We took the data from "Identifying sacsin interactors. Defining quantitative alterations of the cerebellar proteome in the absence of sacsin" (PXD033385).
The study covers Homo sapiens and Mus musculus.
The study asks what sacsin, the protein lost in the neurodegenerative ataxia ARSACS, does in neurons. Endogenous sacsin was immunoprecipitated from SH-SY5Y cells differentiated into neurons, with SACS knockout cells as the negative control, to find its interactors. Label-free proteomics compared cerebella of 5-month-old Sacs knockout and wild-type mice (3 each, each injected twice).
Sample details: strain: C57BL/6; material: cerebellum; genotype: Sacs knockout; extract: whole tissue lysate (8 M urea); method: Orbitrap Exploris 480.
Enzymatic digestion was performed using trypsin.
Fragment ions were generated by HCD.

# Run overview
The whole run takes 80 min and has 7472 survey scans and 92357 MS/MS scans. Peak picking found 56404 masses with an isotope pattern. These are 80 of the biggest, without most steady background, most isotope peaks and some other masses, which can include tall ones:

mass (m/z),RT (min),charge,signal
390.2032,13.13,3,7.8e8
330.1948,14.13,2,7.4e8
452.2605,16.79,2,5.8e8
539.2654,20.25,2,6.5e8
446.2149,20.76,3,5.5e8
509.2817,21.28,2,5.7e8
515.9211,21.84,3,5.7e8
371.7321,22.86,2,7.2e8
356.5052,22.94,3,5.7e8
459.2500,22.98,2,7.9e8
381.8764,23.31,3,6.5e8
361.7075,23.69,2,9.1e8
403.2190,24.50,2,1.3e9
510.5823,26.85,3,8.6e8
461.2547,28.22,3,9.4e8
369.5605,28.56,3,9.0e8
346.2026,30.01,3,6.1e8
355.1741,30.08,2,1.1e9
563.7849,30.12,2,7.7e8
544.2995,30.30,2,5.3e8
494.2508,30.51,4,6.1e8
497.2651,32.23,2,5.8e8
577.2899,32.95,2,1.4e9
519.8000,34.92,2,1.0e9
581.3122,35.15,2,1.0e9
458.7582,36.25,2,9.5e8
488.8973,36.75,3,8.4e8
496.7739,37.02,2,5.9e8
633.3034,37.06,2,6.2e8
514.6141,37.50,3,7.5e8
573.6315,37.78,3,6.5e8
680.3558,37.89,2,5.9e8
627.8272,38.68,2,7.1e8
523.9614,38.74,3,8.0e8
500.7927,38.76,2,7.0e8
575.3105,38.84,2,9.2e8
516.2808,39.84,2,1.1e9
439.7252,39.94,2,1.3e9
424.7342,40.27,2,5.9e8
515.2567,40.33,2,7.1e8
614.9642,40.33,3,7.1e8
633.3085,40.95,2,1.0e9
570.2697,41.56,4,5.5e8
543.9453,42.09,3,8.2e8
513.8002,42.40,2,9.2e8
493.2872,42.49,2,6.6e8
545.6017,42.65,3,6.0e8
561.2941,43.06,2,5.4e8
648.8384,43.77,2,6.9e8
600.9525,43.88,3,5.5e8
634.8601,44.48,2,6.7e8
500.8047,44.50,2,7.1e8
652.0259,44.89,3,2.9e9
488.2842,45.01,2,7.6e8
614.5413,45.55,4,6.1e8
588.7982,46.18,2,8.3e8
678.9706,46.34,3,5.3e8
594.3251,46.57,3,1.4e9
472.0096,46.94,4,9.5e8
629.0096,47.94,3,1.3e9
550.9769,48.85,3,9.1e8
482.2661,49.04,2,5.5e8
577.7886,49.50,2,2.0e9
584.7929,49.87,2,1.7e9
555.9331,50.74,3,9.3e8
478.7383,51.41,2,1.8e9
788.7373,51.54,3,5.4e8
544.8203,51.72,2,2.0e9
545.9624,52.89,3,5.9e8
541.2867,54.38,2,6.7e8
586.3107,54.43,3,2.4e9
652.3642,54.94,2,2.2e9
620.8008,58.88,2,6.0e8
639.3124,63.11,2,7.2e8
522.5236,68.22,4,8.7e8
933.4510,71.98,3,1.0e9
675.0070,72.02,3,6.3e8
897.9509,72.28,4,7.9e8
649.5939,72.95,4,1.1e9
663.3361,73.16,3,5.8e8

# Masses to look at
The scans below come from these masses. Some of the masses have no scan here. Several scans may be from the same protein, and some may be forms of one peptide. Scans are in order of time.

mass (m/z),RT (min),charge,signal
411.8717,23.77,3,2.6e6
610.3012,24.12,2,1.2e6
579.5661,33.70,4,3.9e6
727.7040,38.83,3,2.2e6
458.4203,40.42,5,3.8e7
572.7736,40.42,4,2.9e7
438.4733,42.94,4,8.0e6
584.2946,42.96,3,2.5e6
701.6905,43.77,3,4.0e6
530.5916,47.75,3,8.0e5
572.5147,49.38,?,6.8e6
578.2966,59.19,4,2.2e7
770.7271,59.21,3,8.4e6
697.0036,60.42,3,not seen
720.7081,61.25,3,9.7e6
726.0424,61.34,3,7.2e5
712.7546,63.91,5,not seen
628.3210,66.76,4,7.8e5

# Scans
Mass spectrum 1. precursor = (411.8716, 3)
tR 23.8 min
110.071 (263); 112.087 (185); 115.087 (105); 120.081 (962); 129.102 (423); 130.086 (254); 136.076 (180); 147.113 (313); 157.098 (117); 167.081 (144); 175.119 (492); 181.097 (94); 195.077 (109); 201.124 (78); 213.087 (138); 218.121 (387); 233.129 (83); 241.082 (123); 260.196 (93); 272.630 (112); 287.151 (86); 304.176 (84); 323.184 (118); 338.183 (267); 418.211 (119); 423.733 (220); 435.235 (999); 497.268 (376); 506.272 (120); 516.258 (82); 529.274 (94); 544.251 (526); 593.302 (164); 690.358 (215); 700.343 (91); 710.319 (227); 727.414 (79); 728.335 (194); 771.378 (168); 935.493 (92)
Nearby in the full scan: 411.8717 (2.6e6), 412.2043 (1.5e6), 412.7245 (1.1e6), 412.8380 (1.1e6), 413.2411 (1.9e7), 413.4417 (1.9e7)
Putative peptide: [-18.0106]-EEFRPSAPYR, leaning
From: 4-aminobutyrate aminotransferase, mitochondrial (Abat, P61922), if the peptide is right
Fragment assignments: Imm-R-NH3 (112.087), Imm-F (120.081), Imm-Y (136.076), y1 (175.119), a2 (213.087), y3++ (218.121), b2 (241.082), b4++ (272.630), int. FR (304.176), y2 (338.183), y3-NH3 (418.211), y7++ (423.733), y3 (435.235), y8++ (497.268), y4 (506.272), a4 (516.258), b4 (544.251), y5 (593.302), y6 (690.358), a6 (700.343), b6 (728.335)

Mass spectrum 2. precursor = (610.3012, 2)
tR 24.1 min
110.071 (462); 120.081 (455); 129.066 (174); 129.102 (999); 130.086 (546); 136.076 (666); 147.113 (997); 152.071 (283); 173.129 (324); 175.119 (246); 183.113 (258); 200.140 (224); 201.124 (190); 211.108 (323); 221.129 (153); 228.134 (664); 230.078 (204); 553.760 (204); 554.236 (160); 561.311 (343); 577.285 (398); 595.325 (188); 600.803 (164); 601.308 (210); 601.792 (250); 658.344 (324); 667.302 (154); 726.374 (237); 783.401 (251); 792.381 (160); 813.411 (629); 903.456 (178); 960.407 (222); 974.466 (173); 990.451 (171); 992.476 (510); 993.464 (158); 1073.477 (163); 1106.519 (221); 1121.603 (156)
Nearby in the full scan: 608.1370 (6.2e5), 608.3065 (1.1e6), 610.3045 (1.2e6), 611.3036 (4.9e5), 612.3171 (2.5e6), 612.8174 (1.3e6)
Putative peptide: unassigned

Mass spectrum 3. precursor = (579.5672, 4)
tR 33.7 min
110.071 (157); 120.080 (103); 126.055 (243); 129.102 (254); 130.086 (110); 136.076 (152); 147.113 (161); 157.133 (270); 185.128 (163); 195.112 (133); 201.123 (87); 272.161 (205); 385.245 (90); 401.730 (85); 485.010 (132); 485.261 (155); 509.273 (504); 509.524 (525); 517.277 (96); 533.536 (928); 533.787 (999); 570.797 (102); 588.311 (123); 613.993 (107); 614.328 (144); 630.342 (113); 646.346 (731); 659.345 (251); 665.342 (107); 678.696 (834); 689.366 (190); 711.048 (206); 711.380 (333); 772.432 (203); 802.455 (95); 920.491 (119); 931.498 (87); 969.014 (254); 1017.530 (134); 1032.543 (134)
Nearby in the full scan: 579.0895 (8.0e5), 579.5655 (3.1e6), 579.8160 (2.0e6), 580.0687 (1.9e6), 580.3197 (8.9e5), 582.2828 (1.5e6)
Putative peptide: LAPPPPRTPEQVTEIANRGGSK, fairly confident
From: Mitochondrial import inner membrane translocase subunit TIM50 (Timm50, Q9D880)
Fragment assignments: y1-H2O (129.102), y1-NH3 (130.086), y1 (147.113), a2 (157.133), b2 (185.128), y8++ (401.730), y19++++ (509.273), y19++++ iso1 (509.524), y20++++ (533.536), y20++++ iso1 (533.787), y17+++ (613.993), y17+++ iso1 (614.328), y12++ (630.342), y18+++ (646.346), y19+++ (678.696), y7 (689.366), y20+++ (711.048), y20+++ iso1 (711.380), y8 (802.455), y17++ (920.491), y9 (931.498), y18++ (969.014), y10 (1032.543)

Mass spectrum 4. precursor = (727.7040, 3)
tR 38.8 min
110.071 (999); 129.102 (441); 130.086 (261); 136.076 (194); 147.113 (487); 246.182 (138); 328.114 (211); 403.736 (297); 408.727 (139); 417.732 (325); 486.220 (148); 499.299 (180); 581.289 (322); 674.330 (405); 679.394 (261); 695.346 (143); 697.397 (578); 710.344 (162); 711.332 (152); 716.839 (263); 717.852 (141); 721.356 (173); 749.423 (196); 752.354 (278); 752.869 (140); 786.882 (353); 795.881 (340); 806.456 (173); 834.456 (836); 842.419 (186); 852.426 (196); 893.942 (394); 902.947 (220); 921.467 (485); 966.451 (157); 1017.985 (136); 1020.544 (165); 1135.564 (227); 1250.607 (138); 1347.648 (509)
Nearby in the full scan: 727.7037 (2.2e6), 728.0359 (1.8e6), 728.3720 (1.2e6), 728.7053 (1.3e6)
Putative peptide: GRVSVPTHPDDVGDASLTMVK, confident
From: Versican core protein (Vcan, Q62059)
Fragment assignments: Imm-H (110.071), y1-H2O (129.102), y1-NH3 (130.086), y1 (147.113), y2 (246.182), int. PDD (328.114), b8-H2O++ (408.727), b8++ (417.732), b5 (499.299), b11++ (581.289), y13++ (674.330), b7-H2O (679.394), b7 (697.397), b14++ (716.839), y7 (749.423), b15++ (752.354), b16-H2O++ (786.882), b16++ (795.881), b8 (834.456), b17++ (852.426), b18-H2O++ (893.942), b18++ (902.947), y9 (921.467), b20++ (1017.985), y10 (1020.544), y11 (1135.564), y12 (1250.607), y13 (1347.648)

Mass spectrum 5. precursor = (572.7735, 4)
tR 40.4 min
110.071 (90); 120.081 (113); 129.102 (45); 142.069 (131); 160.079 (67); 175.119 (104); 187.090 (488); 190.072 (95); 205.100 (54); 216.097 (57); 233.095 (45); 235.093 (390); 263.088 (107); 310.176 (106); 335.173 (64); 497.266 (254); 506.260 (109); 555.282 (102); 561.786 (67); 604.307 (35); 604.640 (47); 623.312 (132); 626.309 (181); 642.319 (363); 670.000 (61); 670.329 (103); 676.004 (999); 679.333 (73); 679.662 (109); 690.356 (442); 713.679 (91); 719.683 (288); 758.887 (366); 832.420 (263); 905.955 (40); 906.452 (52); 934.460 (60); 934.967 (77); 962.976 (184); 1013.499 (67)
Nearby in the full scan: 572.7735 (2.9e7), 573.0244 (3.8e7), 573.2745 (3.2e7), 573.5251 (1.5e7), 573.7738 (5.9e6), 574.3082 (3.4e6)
Putative peptide: MMTGGFFHKEEFRPSAPYR, confident
From: 4-aminobutyrate aminotransferase, mitochondrial (Abat, P61922)
Fragment assignments: Imm-H (110.071), Imm-F (120.081), y1 (175.119), int. MT-CO (205.100), int. TGG (216.097), int. MT (233.095), a2 (235.093), b2 (263.088), y8++ (497.266), y12+++ (506.260), y13+++ (555.282), y9++ (561.786), y14+++ (604.307), y14+++ iso1 (604.640), y15+++ (623.312), y10++ (626.309), y16+++ (642.319), y17+++ (676.004), y6 (690.356), y18+++ (719.683), y12++ (758.887), y13++ (832.420), y14++ (905.955), y14++ iso1 (906.452), y15++ (934.460), y15++ iso1 (934.967), y16++ (962.976), y17++ (1013.499)

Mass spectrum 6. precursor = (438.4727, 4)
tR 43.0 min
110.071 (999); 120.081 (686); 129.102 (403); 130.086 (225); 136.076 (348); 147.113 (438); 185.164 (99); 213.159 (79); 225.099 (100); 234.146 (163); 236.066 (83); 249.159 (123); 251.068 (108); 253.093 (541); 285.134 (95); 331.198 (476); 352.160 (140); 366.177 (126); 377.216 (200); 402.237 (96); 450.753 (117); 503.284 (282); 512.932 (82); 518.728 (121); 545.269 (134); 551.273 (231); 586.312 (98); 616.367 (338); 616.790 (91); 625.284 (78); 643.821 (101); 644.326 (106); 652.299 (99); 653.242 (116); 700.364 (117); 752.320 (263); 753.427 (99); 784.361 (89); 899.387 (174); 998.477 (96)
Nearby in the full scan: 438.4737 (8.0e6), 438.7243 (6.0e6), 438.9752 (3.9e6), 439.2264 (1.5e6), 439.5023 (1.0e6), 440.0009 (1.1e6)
Putative peptide: VDHLDGDVFHITAPSK, confident
From: Versican core protein (Vcan, Q62059)
Fragment assignments: Imm-H (110.071), Imm-F (120.081), y1-H2O (129.102), y1-NH3 (130.086), y1 (147.113), int. DH-CO (225.099), y2 (234.146), int. DH (253.093), int. FH (285.134), y3 (331.198), b3 (352.160), int. DHL (366.177), y7++ (377.216), y4 (402.237), y8++ (450.753), y5 (503.284), y14+++ (512.932), y15+++ (551.273), y11++ (586.312), y6 (616.367), y12++ (643.821), y12++ iso1 (644.326), y13++ (700.364), b7 (752.320), y7 (753.427)

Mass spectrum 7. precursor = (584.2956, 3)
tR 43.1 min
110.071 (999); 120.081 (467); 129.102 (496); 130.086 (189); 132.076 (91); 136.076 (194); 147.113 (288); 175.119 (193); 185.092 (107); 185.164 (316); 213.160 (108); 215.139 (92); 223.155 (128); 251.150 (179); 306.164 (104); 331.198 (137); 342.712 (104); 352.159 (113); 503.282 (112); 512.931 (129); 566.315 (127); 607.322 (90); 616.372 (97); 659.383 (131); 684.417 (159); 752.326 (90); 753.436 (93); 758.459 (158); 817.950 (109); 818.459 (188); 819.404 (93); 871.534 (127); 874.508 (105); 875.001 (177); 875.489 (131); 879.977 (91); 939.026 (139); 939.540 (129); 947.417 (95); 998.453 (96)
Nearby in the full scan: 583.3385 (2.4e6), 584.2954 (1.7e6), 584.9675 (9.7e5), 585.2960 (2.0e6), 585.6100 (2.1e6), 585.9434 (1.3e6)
Same neutral mass as scan 6, in a different charge state and at about the same time. The peaks in common include that scan's b3, b7, y1, y3, y5, y6, y7 and y14+++.
Putative peptide: VDHLDGDVFHITAPSK, fairly confident
From: Versican core protein (Vcan, Q62059)
Fragment assignments: Imm-H (110.071), Imm-F (120.081), y1-H2O (129.102), y1-NH3 (130.086), y1 (147.113), y3 (331.198), b3 (352.159), y5 (503.282), y14+++ (512.931), y6 (616.372), b7 (752.326), y7 (753.436), b9 (998.453)

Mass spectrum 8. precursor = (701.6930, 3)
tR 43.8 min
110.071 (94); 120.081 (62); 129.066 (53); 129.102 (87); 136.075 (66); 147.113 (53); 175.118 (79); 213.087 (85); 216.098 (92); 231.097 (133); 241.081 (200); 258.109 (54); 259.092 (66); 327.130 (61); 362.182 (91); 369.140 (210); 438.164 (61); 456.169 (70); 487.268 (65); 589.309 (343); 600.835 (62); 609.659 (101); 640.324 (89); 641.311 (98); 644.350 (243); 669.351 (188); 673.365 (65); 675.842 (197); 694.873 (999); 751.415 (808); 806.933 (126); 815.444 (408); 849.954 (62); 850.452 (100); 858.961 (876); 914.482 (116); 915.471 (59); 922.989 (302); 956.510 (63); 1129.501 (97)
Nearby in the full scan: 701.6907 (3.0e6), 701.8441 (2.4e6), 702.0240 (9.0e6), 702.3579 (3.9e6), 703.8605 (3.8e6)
Putative peptide: EEQSQITSQVTGQIGWRR, confident
From: AP-2 complex subunit mu (Ap2m1, P84091)
Fragment assignments: y1 (175.118), int. QS (216.098), a2 (231.097), b2-H2O (241.081), int. EQ (258.109), b2 (259.092), b3-H2O (369.140), b4-H2O (456.169), y8++ (487.268), y10++ (600.835), y11++ (644.350), y12++ (694.873), y13++ (751.415), y14-NH3++ (806.933), y14++ (815.444), y15-H2O++ (849.954), y15-NH3++ (850.452), y15++ (858.961), y16-NH3++ (914.482), y16++ (922.989), y8-NH3 (956.510)

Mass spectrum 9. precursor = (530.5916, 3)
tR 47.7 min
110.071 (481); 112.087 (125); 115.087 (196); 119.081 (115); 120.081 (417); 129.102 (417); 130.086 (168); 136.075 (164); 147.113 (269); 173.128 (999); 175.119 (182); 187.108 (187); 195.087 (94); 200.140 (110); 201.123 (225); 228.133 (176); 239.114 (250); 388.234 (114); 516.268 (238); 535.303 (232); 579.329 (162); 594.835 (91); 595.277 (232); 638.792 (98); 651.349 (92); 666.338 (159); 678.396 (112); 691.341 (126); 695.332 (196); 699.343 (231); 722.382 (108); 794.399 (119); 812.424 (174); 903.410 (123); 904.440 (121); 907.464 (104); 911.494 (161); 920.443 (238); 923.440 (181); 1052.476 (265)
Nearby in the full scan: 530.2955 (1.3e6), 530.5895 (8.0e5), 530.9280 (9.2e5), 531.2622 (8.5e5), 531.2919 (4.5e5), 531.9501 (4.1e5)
Putative peptide: SILSHEEQMFVNR, fairly confident
From: Versican core protein (Vcan, Q62059)
Fragment assignments: Imm-H (110.071), Imm-R-NH3 (112.087), Imm-F (120.081), a2 (173.128), y1 (175.119), b2 (201.123), y3 (388.234), y4 (535.303), y9++ (595.277), y10++ (638.792), y5 (666.338), y11++ (695.332), y6 (794.399), y7 (923.440), y8 (1052.476)

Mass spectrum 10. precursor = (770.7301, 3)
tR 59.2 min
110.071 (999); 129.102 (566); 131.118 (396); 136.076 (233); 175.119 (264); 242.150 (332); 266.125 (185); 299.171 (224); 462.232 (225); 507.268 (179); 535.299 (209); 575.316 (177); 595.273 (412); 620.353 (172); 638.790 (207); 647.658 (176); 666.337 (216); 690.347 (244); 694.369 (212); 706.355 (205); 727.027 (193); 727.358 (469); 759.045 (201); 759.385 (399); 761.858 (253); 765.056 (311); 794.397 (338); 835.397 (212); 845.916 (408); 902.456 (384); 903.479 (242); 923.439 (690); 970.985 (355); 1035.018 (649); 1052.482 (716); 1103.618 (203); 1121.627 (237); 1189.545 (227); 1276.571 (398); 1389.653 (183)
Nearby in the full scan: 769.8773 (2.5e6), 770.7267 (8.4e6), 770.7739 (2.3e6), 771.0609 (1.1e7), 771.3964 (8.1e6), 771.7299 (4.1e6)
Against scan 9, the neutral mass is about 720.42 Da heavier. Recurring here: that scan's y1, y4, y5, y6, y7, y8, y9++ and y10++.
Putative peptide: LQGAHLTSILSHEEQMFVNR, fairly confident
From: Versican core protein (Vcan, Q62059)
Fragment assignments: Imm-H (110.071), y1 (175.119), b2 (242.150), int. GAH (266.125), b3 (299.171), b5 (507.268), y4 (535.299), y9++ (595.273), b6 (620.353), y10++ (638.790), y5 (666.337), y18+++ (690.347), b13++ (694.369), precursor-NH3+++ (765.056), y6 (794.397), y14++ (845.916), y15++ (902.456), y7 (923.439), y16++ (970.985), y18++ (1035.018), y8 (1052.482), b11-H2O (1103.618), b11 (1121.627), y9 (1189.545), y10 (1276.571), y11 (1389.653)

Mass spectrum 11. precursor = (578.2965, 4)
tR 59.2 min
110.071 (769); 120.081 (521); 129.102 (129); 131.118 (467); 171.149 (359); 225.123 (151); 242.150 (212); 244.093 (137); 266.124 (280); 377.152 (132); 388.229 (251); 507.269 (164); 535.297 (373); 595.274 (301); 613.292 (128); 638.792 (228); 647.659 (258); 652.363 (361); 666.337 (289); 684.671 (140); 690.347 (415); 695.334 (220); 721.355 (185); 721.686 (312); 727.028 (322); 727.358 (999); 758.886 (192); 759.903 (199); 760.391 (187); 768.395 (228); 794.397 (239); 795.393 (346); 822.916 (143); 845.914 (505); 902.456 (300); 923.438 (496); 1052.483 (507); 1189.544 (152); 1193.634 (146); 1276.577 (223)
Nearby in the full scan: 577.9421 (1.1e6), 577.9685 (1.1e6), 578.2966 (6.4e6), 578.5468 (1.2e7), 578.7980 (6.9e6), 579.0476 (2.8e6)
The same neutral mass as scan 10, at another charge and at about the same time. The peaks in common include scan 10's y8, y9, y9++, y10, y10++, y14++, y15++ and y18+++.
Putative peptide: LQGAHLTSILSHEEQMFVNR, confident
From: Versican core protein (Vcan, Q62059)
Fragment assignments: Imm-H (110.071), Imm-F (120.081), b2-NH3 (225.123), b2 (242.150), int. GAH (266.124), y3 (388.229), b5 (507.269), y4 (535.297), y9++ (595.274), y10++ (638.792), y16+++ (647.659), y5 (666.337), y18+++ (690.347), y11++ (695.334), b14++ (758.886), y6 (794.397), y13++ (795.393), b15++ (822.916), y14++ (845.914), y15++ (902.456), y7 (923.438), y8 (1052.483), y9 (1189.544), y10 (1276.577)

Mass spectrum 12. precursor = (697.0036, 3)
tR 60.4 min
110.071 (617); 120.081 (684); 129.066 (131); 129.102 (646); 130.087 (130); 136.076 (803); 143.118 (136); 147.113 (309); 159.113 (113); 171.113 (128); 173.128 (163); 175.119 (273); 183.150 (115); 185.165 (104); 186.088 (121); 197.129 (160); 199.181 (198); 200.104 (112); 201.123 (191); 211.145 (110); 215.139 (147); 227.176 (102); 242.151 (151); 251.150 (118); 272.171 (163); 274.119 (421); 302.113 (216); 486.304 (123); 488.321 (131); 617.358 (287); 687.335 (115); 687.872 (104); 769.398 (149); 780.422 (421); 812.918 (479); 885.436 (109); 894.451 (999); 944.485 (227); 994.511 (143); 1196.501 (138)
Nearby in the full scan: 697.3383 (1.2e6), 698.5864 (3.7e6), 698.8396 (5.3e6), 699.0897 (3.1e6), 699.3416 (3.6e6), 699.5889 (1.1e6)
Putative peptide: DWYSGRTDAGSLYELTVR, fairly confident
From: F-box only protein 2 (Fbxo2, Q80UW2)
Fragment assignments: int. AG (129.066), Imm-Y (136.076), int. SL-CO (173.128), y1 (175.119), int. LT-H2O (197.129), int. SL (201.123), int. LT (215.139), a2 (274.119), b2 (302.113), y4 (488.321), y5 (617.358), y14++ (769.398), y6 (780.422), y15++ (812.918), y16-H2O++ (885.436), y16++ (894.451), b11 (1196.501)

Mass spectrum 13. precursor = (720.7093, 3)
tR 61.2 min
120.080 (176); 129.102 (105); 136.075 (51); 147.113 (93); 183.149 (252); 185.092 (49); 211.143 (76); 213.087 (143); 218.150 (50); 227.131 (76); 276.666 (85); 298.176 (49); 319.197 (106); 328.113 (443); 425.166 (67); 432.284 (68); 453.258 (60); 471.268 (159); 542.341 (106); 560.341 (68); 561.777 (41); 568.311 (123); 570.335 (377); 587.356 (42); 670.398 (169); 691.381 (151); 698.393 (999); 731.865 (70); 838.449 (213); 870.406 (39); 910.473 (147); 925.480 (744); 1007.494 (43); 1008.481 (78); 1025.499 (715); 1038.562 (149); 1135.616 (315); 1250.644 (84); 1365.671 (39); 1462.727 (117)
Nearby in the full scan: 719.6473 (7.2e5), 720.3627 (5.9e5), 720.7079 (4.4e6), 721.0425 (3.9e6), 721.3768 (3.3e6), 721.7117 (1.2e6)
Putative peptide: RNVTVQPDDPISFMQLTAK, confident
From: Coatomer subunit beta (Copb1, Q9JIF7)
Fragment assignments: Imm-F (120.080), y1-H2O (129.102), y1 (147.113), int. PI-CO (183.149), int. PD-CO (185.092), int. PI (211.143), int. PD (213.087), y2 (218.150), b4-H2O++ (227.131), b5-H2O++ (276.666), int. PIS (298.176), y3 (319.197), int. PDD (328.113), int. PDDP (425.166), y4 (432.284), b4-H2O (453.258), b4 (471.268), a5 (542.341), y5 (560.341), b10++ (561.777), y10++ (568.311), b5 (570.335), a6 (670.398), y6 (691.381), b6 (698.393), y13++ (731.865), y7 (838.449), b8 (910.473), y8 (925.480), b9-NH3 (1008.481), b9 (1025.499), y9 (1038.562), y10 (1135.616), y11 (1250.644), y12 (1365.671), y13 (1462.727)

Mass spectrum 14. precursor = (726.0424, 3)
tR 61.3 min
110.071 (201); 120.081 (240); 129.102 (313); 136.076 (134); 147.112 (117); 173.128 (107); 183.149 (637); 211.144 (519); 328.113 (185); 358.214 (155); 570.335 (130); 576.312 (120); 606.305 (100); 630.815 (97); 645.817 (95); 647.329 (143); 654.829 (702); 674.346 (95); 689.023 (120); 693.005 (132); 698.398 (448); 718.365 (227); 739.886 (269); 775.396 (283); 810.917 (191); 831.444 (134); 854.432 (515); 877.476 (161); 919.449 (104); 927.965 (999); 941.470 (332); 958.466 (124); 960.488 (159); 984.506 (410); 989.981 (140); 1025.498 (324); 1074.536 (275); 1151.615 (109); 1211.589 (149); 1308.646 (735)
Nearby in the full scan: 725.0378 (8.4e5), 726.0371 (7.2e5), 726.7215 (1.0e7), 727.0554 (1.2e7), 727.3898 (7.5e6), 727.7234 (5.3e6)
Compared with scan 13, this peptide measures about 16.00 Da heavier. The peaks in common include that scan's b5, b6, b9 and y1. Shifted by that mass, divided by the ion's charge: that scan's y7 to 854.432, y8 to 941.470, y10 to 1151.615, y10++ to 576.312.
Putative peptide: RNVTVQPDDPISFM[+15.9949]QLTAK, fairly confident
From: Coatomer subunit beta (Copb1, Q9JIF7)
Fragment assignments: Imm-F (120.081), y1-H2O (129.102), y1 (147.112), int. PDD (328.113), b5 (570.335), y10++ (576.312), b6 (698.398), y7 (854.432), y8-CH4SO (877.476), y8 (941.470), b9 (1025.498), y10 (1151.615)
Another precursor seems to contribute: IPIFSAAGLPHNEIAAQIC[+57.0215]R (3+), giving b2 (211.144), y5 (647.329), y6 (718.365), y7 (831.444), y8 (960.488), y9 (1074.536), y10 (1211.589), y11 (1308.646)

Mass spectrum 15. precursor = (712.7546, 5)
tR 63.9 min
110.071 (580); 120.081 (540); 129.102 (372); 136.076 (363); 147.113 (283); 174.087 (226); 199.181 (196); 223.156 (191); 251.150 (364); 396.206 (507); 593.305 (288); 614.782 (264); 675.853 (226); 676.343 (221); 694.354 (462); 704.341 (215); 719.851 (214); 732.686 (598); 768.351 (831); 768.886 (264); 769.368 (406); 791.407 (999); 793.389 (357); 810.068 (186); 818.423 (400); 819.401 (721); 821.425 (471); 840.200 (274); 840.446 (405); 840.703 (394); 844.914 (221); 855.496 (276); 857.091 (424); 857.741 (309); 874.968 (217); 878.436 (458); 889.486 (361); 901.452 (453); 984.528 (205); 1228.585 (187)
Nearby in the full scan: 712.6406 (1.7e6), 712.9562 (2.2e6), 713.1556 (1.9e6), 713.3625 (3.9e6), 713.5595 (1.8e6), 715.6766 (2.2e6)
Putative peptide: HLSDSLDPPHEPLFAGPDRNPYLLSPTEAFAR, fairly confident
From: Disks large-associated protein 4 (Dlgap4, B1AZP2)
Fragment assignments: Imm-H (110.071), Imm-F (120.081), Imm-Y (136.076), a2 (223.156), b2 (251.150), y7++ (396.206), y5 (593.305), b11++ (614.782), y6-H2O (676.343), y6 (694.354), b13++ (719.851), b20+++ (732.686), b7 (768.351), y7 (791.407), b14++ (793.389), b22+++ (819.401), b23+++ (857.091), y8 (878.436), b22++ (1228.585)

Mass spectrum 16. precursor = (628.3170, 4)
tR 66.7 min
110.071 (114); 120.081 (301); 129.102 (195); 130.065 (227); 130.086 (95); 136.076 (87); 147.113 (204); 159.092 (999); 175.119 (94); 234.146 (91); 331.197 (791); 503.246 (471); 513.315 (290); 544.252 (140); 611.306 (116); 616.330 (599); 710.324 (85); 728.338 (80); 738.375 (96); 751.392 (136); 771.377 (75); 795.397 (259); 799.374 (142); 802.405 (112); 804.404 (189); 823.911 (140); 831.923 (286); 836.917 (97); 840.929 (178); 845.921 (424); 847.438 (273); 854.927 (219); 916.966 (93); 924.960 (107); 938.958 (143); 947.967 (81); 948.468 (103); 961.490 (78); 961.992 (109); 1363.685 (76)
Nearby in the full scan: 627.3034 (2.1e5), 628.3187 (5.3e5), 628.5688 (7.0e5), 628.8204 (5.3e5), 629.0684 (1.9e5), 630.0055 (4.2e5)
Putative peptide: EEFRPSAPYRIFNTWLGDPSK, fairly confident
From: 4-aminobutyrate aminotransferase, mitochondrial (Abat, P61922)
Fragment assignments: Imm-F (120.081), y1-H2O (129.102), y1-NH3 (130.086), Imm-Y (136.076), y1 (147.113), Imm-W (159.092), y2 (234.146), y3 (331.197), y5 (503.246), b4-H2O (544.252), y6 (616.330), b6-H2O (728.338), b12-H2O++ (738.375), y19+++ (751.392), b13-H2O++ (795.397), b7-H2O (799.374), y7 (802.405), b13++ (804.404), b14-H2O++ (845.921), y14++ (847.438), b14++ (854.927), b15-H2O++ (938.958), b15++ (947.967), b15++ iso1 (948.468)

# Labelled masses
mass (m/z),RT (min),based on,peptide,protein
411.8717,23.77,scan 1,[-18.0106]-EEFRPSAPYR (uncertain),"Abat, if the peptide is right"
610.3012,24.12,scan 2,unassigned,-
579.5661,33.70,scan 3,LAPPPPRTPEQVTEIANRGGSK,Timm50
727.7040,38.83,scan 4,GRVSVPTHPDDVGDASLTMVK,Vcan
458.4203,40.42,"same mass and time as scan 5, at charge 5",MMTGGFFHKEEFRPSAPYR,Abat
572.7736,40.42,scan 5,MMTGGFFHKEEFRPSAPYR,Abat
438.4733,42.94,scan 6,VDHLDGDVFHITAPSK,Vcan
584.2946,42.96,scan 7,VDHLDGDVFHITAPSK,Vcan
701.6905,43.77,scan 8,EEQSQITSQVTGQIGWRR,Ap2m1
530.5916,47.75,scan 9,SILSHEEQMFVNR,Vcan
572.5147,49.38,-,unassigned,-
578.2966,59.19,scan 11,LQGAHLTSILSHEEQMFVNR,Vcan
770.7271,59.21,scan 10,LQGAHLTSILSHEEQMFVNR,Vcan
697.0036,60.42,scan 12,DWYSGRTDAGSLYELTVR,Fbxo2
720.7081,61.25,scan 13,RNVTVQPDDPISFMQLTAK,Copb1
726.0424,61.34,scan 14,RNVTVQPDDPISFM[+15.9949]QLTAK,Copb1
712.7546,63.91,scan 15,HLSDSLDPPHEPLFAGPDRNPYLLSPTEAFAR,Dlgap4
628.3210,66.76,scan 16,EEFRPSAPYRIFNTWLGDPSK,Abat

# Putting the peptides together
- Scans 4, 6, 7, 9, 10 and 11: 4 peptides of Versican core protein (Vcan, Q62059). These scans cover residues 99-119, 245-260 and 3161-3180 of its 3357 residues.
- Scans 5 and 16: 2 peptides of 4-aminobutyrate aminotransferase, mitochondrial (Abat, P61922). These scans cover residues 359-388 of its 500 residues. Scan 1 may belong here too.